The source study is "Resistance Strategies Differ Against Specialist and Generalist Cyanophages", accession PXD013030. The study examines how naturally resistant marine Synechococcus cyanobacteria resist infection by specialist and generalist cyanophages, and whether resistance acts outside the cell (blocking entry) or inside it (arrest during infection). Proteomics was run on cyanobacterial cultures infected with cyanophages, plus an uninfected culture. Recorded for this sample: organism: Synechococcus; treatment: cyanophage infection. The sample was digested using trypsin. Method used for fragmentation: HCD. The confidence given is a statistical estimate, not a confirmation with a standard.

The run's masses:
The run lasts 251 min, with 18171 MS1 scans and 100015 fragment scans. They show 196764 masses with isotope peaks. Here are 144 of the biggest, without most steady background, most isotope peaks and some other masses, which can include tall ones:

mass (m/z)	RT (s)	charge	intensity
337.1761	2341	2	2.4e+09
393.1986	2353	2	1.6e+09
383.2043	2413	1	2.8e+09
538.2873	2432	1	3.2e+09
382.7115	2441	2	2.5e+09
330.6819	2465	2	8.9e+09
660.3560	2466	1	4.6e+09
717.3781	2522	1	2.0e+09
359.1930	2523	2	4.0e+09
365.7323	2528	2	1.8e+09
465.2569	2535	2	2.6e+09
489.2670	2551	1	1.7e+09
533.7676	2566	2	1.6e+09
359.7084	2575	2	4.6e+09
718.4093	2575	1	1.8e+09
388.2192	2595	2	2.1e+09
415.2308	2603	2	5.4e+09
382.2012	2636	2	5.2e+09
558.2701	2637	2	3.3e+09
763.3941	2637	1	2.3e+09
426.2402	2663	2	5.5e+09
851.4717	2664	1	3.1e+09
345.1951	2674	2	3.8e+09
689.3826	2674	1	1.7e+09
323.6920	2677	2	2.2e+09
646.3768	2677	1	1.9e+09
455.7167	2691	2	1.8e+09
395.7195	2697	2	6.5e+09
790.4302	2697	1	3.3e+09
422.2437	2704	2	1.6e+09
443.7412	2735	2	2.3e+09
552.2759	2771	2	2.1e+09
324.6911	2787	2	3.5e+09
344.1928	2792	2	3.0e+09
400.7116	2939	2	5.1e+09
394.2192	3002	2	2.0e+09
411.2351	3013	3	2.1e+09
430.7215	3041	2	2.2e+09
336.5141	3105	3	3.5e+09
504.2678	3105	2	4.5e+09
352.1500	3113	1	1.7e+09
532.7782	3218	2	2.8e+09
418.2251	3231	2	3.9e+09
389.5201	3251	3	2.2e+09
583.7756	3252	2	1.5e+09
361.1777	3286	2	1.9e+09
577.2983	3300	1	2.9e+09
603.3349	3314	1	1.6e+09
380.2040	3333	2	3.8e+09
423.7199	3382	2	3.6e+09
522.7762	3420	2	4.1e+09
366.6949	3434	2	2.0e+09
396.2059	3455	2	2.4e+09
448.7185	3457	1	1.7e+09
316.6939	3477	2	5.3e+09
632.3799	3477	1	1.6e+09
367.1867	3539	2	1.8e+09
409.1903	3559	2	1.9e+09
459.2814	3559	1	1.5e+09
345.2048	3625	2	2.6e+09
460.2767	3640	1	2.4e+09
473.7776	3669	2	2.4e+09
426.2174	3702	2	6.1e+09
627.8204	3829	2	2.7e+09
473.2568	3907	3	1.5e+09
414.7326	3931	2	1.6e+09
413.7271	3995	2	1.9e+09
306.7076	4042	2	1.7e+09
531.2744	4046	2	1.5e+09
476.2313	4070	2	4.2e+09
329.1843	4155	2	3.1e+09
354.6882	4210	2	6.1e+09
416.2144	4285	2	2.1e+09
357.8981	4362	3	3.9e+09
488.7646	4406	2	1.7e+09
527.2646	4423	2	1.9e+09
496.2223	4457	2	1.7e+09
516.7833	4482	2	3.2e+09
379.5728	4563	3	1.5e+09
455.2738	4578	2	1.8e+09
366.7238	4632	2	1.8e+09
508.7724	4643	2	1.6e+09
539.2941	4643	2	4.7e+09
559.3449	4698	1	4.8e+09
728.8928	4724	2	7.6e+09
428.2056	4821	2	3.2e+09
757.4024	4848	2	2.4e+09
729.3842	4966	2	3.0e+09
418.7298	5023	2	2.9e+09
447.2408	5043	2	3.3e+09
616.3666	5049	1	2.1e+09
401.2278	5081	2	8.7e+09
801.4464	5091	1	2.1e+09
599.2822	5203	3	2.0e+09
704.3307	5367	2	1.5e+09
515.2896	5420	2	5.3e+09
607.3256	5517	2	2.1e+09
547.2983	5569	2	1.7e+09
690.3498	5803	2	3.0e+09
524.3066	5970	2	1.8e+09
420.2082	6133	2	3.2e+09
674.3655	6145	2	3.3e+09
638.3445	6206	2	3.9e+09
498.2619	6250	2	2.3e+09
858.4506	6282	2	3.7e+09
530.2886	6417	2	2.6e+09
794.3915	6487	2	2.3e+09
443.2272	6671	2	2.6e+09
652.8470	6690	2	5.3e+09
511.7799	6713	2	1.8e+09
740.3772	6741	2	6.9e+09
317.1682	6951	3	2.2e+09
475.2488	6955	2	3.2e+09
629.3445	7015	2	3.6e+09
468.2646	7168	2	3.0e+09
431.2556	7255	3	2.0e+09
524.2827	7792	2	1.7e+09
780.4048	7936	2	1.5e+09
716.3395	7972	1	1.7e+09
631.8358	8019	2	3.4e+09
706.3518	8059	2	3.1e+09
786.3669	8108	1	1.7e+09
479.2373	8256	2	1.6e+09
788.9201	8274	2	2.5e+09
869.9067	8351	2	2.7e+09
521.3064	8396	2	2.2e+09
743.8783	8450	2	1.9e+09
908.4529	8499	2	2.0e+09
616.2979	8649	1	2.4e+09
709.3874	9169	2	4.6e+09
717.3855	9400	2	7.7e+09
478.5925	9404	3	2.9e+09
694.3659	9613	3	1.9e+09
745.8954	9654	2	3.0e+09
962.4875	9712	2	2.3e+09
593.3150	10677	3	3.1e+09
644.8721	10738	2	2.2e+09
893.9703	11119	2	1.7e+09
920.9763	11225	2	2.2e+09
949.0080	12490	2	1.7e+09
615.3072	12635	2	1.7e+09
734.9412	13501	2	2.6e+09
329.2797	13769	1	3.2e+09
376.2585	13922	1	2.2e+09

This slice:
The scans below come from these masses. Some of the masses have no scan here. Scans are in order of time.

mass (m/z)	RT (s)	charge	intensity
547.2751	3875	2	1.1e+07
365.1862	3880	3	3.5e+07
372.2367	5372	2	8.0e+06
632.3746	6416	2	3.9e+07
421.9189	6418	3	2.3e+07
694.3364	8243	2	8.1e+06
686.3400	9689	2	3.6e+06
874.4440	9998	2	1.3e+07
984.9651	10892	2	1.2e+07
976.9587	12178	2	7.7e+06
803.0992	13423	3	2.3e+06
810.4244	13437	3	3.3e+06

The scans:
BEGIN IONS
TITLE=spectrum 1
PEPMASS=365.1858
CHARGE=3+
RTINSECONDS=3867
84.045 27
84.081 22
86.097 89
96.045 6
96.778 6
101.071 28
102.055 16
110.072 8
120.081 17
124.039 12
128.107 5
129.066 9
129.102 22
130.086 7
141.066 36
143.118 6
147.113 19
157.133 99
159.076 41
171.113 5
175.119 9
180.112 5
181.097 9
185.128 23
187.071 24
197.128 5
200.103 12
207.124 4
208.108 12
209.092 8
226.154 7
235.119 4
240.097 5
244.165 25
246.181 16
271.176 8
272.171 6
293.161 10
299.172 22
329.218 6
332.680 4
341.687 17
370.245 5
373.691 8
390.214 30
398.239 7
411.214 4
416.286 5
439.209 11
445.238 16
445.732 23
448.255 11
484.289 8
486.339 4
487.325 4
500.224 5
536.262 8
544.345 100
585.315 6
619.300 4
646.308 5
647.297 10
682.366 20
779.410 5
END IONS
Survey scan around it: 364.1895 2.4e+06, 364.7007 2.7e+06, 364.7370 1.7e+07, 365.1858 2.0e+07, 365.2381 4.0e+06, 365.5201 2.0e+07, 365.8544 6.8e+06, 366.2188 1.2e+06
Peak identities: y1+ +K = 147.113 | y2+ +P = 244.165 | y4+ +GF = 448.255 | y5+ +H = 585.315 | y5++ = 293.161 | y6+ +P = 682.366 | y6++ = 341.687 | y7++ +P = 390.214 | b2+ +GE = 187.071 | y1-H2O+ = 129.102 | y1-NH3+ = 130.086 | y2-H2O+ = 226.154 | y8-NH3++ = 445.732 | a2+ = 159.076 | int(PHGF) = 439.209 | int(PPHGF) = 536.262 | immonium E-H2O = 84.045 | immonium K-NH3 = 84.081 | immonium Q = 101.071 | immonium E = 102.055 | immonium H = 110.072 | immonium F = 120.081
Candidate: GEQPPHGFPK
Match confidence: confident, 99%

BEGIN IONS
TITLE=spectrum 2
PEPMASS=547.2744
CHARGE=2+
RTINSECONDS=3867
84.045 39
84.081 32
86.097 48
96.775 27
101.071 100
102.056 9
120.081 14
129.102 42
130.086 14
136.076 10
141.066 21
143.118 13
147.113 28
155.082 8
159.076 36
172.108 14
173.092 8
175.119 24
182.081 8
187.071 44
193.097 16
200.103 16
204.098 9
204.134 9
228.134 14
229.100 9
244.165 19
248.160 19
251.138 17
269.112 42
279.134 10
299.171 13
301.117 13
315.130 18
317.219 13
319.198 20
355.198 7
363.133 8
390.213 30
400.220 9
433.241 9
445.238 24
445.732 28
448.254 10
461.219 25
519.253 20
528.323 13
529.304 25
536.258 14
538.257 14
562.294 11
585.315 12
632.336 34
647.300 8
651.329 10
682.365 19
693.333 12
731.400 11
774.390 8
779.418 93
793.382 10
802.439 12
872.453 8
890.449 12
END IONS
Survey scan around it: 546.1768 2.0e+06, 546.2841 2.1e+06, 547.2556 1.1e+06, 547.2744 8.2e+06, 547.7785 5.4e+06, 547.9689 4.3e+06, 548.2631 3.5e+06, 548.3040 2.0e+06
The same neutral mass as scan 1, at another charge and at about the same time. The peaks in common include that scan's b2+, y1+, y2+, y4+, y5+, y6+ and y7++.
Peak identities: y1+ +K = 147.113 | y2+ +P = 244.165 | y4+ +GF = 448.254 | y5+ +H = 585.315 | y6+ +P = 682.365 | y7+ +P = 779.418 | y7++ = 390.213 | b2+ +GE = 187.071 | b3+ +Q = 315.130 | y1-H2O+ = 129.102 | y1-NH3+ = 130.086 | y8-NH3+ = 890.449 | y8-NH3++ = 445.732 | a2+ = 159.076 | int(PPHGF) = 536.258 | immonium E-H2O = 84.045 | immonium K-NH3 = 84.081 | immonium Q = 101.071 | immonium E = 102.056 | immonium F = 120.081
Candidate: GEQPPHGFPK
Match confidence: confident, 99%

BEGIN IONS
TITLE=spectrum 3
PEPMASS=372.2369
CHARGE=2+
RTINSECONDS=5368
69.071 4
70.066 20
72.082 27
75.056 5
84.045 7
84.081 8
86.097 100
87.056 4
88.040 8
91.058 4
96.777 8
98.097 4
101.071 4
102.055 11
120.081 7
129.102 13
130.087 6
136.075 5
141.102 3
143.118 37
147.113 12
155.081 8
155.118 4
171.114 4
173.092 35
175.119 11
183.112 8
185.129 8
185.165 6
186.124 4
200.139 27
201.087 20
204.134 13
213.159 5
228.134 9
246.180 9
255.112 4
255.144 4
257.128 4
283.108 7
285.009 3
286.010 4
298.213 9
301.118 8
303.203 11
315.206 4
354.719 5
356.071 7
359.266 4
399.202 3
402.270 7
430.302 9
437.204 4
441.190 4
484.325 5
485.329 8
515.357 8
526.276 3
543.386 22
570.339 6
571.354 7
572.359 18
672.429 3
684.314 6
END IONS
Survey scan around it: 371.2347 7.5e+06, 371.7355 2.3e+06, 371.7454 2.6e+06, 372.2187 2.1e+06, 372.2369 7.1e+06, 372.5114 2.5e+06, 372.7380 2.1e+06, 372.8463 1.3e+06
Peak identities: y1+ +K = 147.113 | y2+ +V = 246.180 | y3+ +L = 359.266 | y4+ +A = 430.302 | y5+ +L = 543.386 | y6+ +E = 672.429 | b2+ +AE = 201.087 | y1-H2O+ = 129.102 | y1-NH3+ = 130.087 | a2+ = 173.092 | int(LAL) = 298.213 | immonium V = 72.082 | immonium E-H2O = 84.045 | immonium K-NH3 = 84.081 | immonium L/I = 86.097 | immonium E = 102.055
Candidate: AELALVK
Match confidence: confident, 99%

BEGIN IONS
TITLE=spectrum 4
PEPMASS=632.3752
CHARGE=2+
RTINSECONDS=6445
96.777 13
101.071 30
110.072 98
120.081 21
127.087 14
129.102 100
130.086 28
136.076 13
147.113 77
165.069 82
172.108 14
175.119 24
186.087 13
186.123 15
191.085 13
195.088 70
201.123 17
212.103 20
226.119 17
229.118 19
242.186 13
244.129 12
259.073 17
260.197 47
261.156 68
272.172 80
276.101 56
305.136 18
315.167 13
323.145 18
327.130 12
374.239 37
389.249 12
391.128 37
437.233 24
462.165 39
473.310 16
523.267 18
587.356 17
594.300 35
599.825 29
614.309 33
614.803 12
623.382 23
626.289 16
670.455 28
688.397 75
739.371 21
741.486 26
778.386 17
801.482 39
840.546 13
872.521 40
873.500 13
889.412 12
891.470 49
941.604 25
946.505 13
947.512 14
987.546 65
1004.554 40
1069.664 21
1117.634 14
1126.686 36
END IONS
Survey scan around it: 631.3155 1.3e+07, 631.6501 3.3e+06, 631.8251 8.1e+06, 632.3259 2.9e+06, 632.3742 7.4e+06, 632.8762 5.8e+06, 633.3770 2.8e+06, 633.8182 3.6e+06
Peak identities: y1+ +K = 147.113 | y2+ +L = 260.197 | y6+ = 670.455 | y7+ +A = 741.486 | y9+ +TV = 941.604 | y10+ +Q = 1069.664 | y11+ +G = 1126.686 | b2+ +HG = 195.088 | b3+ +Q = 323.145 | b5+ +TV = 523.267 | b6+ +A = 594.300 | b8+ +PS = 778.386 | b9+ +L = 891.470 | b10+ +I = 1004.554 | b11+ +L = 1117.634 | y1-H2O+ = 129.102 | y1-NH3+ = 130.086 | y2-H2O+ = 242.186 | b3-H2O+ = 305.136 | b9-H2O++ = 437.233 | immonium Q = 101.071 | immonium H = 110.072
Candidate: HGQTVAPSLILK
Match confidence: confident, 99%

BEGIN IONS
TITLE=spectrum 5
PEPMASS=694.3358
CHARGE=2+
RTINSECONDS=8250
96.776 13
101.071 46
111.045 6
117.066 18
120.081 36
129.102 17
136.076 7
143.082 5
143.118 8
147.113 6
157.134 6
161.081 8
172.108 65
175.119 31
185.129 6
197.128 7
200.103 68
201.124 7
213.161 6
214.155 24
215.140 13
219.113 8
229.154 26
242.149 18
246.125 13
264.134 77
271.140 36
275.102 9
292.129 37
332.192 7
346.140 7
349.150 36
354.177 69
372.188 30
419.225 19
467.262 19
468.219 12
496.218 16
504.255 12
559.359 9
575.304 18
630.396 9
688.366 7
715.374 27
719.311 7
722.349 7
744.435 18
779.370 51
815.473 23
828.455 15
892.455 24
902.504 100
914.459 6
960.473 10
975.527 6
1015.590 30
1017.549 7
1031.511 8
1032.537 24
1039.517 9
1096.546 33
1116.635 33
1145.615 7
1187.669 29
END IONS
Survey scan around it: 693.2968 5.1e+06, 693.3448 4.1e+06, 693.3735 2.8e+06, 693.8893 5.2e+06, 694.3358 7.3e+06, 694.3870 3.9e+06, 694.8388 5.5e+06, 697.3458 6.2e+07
Peak identities: y1+ +K = 147.113 | y4+ +GGA = 332.192 | y5+ +S = 419.225 | y8+ +M[Oxidation]GV = 722.349 | y9+ +G = 779.370 | y10+ +I = 892.455 | y11+ +F = 1039.517 | y12+ +G = 1096.546 | b2+ +[Carbamidomethyl]-SF = 292.129 | b3+ +G = 349.150 | b4+ +F = 496.218 | y1-H2O+ = 129.102 | y2-NH3+ = 201.124 | y9-CH4SO+ = 715.374 | y10-CH4SO+ = 828.455 | y11-CH4SO+ = 975.527 | a1+ = 117.066 | a2+ = 264.134 | immonium F = 120.081
Candidate: [Carbamidomethyl]-SFGFIGM[Oxidation]GVSGGAK
Match confidence: likely, 65%

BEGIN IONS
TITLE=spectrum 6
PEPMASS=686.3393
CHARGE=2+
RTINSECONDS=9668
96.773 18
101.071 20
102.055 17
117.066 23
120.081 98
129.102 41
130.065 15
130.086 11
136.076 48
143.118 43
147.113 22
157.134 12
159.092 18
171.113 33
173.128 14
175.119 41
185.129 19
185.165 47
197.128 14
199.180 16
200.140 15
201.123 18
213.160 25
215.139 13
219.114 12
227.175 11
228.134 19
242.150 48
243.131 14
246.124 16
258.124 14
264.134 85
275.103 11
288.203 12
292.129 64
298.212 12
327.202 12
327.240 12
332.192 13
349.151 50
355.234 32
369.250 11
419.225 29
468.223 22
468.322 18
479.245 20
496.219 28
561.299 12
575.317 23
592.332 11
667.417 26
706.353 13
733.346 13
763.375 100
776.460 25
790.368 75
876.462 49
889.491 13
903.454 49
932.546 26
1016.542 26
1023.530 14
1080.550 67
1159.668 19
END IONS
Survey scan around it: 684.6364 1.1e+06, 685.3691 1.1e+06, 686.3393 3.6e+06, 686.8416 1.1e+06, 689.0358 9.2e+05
Peak identities: y1+ +K = 147.113 | y4+ +GGA = 332.192 | y5+ +S = 419.225 | y7+ +GV = 575.317 | y8+ +M = 706.353 | y9+ +G = 763.375 | y10+ +I = 876.462 | y11+ +F = 1023.530 | y12+ +G = 1080.550 | b2+ +[Carbamidomethyl]-SF = 292.129 | b3+ +G = 349.151 | b4+ +F = 496.219 | y1-H2O+ = 129.102 | y1-NH3+ = 130.086 | y2-H2O+ = 200.140 | y2-NH3+ = 201.123 | a1+ = 117.066 | a2+ = 264.134 | a4+ = 468.223 | int(IG-CO) = 143.118 | int(IG) = 171.113 | immonium F = 120.081
Candidate: [Carbamidomethyl]-SFGFIGMGVSGGAK
Match confidence: likely, 65%

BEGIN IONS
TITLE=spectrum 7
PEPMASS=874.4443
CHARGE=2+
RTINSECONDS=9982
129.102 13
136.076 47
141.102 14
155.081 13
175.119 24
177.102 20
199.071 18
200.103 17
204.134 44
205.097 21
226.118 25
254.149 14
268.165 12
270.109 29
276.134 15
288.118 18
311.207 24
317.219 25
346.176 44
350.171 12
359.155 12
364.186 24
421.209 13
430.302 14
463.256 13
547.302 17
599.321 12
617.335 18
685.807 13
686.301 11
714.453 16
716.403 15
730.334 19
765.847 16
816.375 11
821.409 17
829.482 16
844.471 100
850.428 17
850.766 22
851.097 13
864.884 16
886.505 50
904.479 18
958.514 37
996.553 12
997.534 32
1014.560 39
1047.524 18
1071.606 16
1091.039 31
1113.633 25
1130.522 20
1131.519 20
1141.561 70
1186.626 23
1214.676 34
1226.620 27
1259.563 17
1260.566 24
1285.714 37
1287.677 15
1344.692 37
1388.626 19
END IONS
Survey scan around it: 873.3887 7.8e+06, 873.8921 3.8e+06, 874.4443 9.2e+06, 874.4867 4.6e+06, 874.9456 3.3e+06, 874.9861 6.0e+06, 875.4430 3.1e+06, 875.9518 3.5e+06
Peak identities: y1+ +R = 175.119 | y4+ +MQI = 547.302 | y7+ +PSL = 844.471 | y8+ +N = 958.514 | y9+ +L = 1071.606 | y10+ +D = 1186.626 | y11+ +T = 1287.677 | y12+ +G = 1344.692 | b2+ +GF = 205.097 | b3+ +A = 276.134 | a2+ = 177.102
Candidate: GFAQGTDLNPSLMQIR
Match confidence: confident, 99%

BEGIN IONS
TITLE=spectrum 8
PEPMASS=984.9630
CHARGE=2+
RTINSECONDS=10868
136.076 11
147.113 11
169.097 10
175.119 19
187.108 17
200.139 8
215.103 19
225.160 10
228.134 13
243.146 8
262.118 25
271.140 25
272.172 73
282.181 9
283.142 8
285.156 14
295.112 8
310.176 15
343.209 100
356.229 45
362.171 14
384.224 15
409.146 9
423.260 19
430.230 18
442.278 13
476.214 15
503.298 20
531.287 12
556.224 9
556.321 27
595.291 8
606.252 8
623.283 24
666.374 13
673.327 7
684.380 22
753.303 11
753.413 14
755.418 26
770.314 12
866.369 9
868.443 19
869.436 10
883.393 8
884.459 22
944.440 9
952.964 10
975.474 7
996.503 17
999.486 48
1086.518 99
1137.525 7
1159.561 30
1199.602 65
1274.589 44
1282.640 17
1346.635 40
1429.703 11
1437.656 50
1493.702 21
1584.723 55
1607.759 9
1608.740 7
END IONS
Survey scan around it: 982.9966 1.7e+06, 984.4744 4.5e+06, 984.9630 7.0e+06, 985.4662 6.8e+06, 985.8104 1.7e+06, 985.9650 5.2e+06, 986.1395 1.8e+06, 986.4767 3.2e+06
Peak identities: y1+ +R = 175.119 | y2+ +P = 272.172 | y3+ +A = 343.209 | y4+ +V = 442.278 | y5+ +N = 556.321 | y6+ +Q = 684.380 | y7+ +A = 755.418 | y8+ +E = 884.459 | y9+ +D = 999.486 | y10+ +S = 1086.518 | y11+ +L = 1199.602 | y12+ +M[Oxidation] = 1346.635 | y13+ +F = 1493.702 | y14+ +N = 1607.759 | b2+ +DV = 215.103 | b3+ +F = 362.171 | b4+ +N = 476.214 | b5+ +F = 623.283 | b6+ +M[Oxidation] = 770.314 | y12-CH4SO+ = 1282.640 | y13-CH4SO+ = 1429.703 | b5-NH3+ = 606.252 | b7-NH3+ = 866.369 | a2+ = 187.108 | a5+ = 595.291 | parent-CH4SO++ = 952.964 | int(AP) = 169.097 | int(FN) = 262.118 | int(NVA) = 285.156 | int(FM[Oxidation]) = 295.112 | int(FNFM[Oxidation]) = 556.224
Candidate: DVFNFM[Oxidation]LSDEAQNVAPR
Match confidence: confident, 99%

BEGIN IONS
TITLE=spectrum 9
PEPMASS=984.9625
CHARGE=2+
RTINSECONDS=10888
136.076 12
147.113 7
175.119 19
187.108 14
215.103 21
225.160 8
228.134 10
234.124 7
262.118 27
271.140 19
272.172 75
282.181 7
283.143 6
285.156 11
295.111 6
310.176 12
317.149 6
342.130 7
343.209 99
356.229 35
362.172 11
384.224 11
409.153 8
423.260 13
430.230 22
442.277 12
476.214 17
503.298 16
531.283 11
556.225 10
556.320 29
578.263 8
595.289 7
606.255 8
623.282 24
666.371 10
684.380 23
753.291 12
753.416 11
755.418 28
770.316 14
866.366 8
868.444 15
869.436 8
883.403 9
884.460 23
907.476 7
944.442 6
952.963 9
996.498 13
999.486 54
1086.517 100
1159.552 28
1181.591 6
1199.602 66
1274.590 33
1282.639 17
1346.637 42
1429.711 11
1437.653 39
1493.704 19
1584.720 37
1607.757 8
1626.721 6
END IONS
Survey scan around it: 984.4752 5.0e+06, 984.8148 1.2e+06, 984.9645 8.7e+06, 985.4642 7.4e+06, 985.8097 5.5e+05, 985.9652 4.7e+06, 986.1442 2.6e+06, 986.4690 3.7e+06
Same precursor as scan 8 and at about the same time. The peaks in common include scan 8's y7+, y8+, y9+, y10+, y11+, y12+, y13+ and y14+.
Peak identities: y1+ +R = 175.119 | y2+ +P = 272.172 | y3+ +A = 343.209 | y4+ +V = 442.277 | y5+ +N = 556.320 | y6+ +Q = 684.380 | y7+ +A = 755.418 | y8+ +E = 884.460 | y9+ +D = 999.486 | y10+ +S = 1086.517 | y11+ +L = 1199.602 | y12+ +M[Oxidation] = 1346.637 | y13+ +F = 1493.704 | y14+ +N = 1607.757 | b2+ +DV = 215.103 | b3+ +F = 362.172 | b4+ +N = 476.214 | b5+ +F = 623.282 | b6+ +M[Oxidation] = 770.316 | b7+ +L = 883.403 | b14+ = 1626.721 | y11-H2O+ = 1181.591 | y12-CH4SO+ = 1282.639 | y13-CH4SO+ = 1429.711 | b5-NH3+ = 606.255 | b6-NH3+ = 753.291 | a2+ = 187.108 | a5+ = 595.289 | parent-CH4SO++ = 952.963 | int(FN-CO) = 234.124 | int(FN) = 262.118 | int(NVA) = 285.156 | int(FM[Oxidation]) = 295.111 | int(NFM[Oxidation]) = 409.153 | int(FNFM[Oxidation]) = 556.225
Candidate: DVFNFM[Oxidation]LSDEAQNVAPR
Match confidence: confident, 99%

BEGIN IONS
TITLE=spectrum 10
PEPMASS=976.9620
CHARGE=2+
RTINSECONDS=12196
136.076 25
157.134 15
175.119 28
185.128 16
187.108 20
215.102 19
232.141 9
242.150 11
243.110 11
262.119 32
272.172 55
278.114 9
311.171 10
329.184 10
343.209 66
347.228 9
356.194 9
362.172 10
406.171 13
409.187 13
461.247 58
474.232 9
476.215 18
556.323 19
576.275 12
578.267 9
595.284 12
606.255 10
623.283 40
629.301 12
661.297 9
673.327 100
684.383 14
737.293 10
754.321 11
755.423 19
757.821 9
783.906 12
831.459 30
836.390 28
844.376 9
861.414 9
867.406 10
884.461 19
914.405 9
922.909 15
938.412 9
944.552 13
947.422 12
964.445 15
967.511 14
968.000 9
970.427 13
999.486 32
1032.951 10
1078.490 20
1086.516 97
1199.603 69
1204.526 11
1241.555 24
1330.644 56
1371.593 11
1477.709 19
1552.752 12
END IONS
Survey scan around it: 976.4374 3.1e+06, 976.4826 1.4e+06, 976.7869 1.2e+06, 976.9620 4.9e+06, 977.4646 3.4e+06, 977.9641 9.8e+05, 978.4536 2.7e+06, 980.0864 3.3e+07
Against scan 9, the neutral mass is about 16.00 Da lighter. Recurring here: scan 9's y3+, y5+, y6+, y7+, y8+, y9+, y10+ and y11+. Moved by the same mass: scan 9's b6+ to 754.321, b7+ to 867.406, y12+ to 1330.644, y13+ to 1477.709.
Peak identities: y1+ +R = 175.119 | y2+ +P = 272.172 | y3+ +A = 343.209 | y5+ +NV = 556.323 | y6+ +Q = 684.383 | y7+ +A = 755.423 | y8+ +E = 884.461 | y9+ +D = 999.486 | y10+ +S = 1086.516 | y11+ +L = 1199.603 | y12+ +M = 1330.644 | y13+ +F = 1477.709 | b2+ +DV = 215.102 | b3+ +F = 362.172 | b4+ +N = 476.215 | b5+ +F = 623.283 | b6+ +M = 754.321 | b7+ +L = 867.406 | b5-NH3+ = 606.255 | b6-NH3+ = 737.293 | a2+ = 187.108 | a5+ = 595.284 | int(QN) = 243.110 | int(FN) = 262.119 | int(FNF) = 409.187
Candidate: DVFNFMLSDEAQNVAPR
Match confidence: confident, 99%

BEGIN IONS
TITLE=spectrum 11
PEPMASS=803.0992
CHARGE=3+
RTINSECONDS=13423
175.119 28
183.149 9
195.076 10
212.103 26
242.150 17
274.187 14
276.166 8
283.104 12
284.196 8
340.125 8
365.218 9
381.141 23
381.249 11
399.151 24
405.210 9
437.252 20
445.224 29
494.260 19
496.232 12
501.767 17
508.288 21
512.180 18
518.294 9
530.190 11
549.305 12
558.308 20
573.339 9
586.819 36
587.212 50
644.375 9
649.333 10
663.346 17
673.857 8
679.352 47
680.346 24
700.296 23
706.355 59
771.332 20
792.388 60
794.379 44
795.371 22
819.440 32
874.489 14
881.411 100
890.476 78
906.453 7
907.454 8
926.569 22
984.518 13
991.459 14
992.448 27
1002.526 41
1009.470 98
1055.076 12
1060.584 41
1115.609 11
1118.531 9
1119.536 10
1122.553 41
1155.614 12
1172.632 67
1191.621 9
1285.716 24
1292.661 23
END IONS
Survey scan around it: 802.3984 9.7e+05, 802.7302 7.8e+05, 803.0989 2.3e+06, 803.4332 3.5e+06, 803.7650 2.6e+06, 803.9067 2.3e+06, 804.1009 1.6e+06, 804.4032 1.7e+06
Peak identities: y1+ +R = 175.119 | y2+ +V = 274.187 | y3+ +Y = 437.252 | y4+ +A = 508.288 | y6+ +GN = 679.352 | y7+ +D = 794.379 | y8+ +S = 881.411 | y9+ +Q = 1009.470 | y10+ +L = 1122.553 | y12+ +GL = 1292.661 | y20++ = 1055.076 | b2+ +NP = 212.103 | b7+ = 663.346 | b8+ +E = 792.388 | b10+ +PL = 1002.526 | b11+ +L = 1115.609 | b12+ +G = 1172.632 | b13+ +L = 1285.716 | y9-H2O+ = 991.459 | y9-NH3+ = 992.448 | y9-H2O++ = 496.232 | b2-NH3+ = 195.076 | b10-H2O+ = 984.518 | b12-NH3+ = 1155.614 | int(LQ) = 242.150 | int(LLG) = 284.196 | int(PPAV) = 365.218 | int(PLLG) = 381.249 | int(PPAVE) = 494.260 | int(PSPPAV) = 549.305
Candidate: NPSPPAVEPLLGLLQSDGNAYVR
Match confidence: probable, 85%

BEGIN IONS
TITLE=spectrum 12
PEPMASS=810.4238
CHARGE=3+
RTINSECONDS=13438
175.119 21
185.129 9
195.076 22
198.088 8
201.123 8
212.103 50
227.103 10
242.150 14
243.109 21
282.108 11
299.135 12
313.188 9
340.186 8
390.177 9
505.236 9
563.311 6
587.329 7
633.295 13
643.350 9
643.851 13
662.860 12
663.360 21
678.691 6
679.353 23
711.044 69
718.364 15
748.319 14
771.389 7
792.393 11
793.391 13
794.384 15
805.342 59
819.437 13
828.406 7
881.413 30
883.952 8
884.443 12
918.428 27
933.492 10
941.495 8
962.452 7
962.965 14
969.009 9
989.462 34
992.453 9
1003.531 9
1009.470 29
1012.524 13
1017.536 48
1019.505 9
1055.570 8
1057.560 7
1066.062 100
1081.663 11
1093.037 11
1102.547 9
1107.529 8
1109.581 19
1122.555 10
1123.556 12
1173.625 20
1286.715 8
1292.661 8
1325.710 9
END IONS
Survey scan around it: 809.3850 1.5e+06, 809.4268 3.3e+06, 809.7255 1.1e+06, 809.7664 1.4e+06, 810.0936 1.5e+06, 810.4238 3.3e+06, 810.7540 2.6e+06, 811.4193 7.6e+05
Peak identities: nothing assigned
Candidate: no reliable match

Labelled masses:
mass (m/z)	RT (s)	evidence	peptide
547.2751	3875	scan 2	GEQPPHGFPK
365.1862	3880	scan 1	GEQPPHGFPK
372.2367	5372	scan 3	AELALVK
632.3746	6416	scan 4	HGQTVAPSLILK
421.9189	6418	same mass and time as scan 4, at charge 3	HGQTVAPSLILK
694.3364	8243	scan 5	[Carbamidomethyl]-SFGFIGM[Oxidation]GVSGGAK (uncertain)
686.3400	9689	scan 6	[Carbamidomethyl]-SFGFIGMGVSGGAK (uncertain)
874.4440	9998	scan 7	GFAQGTDLNPSLMQIR
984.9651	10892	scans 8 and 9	DVFNFM[Oxidation]LSDEAQNVAPR
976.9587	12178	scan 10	DVFNFMLSDEAQNVAPR
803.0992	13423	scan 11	NPSPPAVEPLLGLLQSDGNAYVR
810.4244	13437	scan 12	unlabelled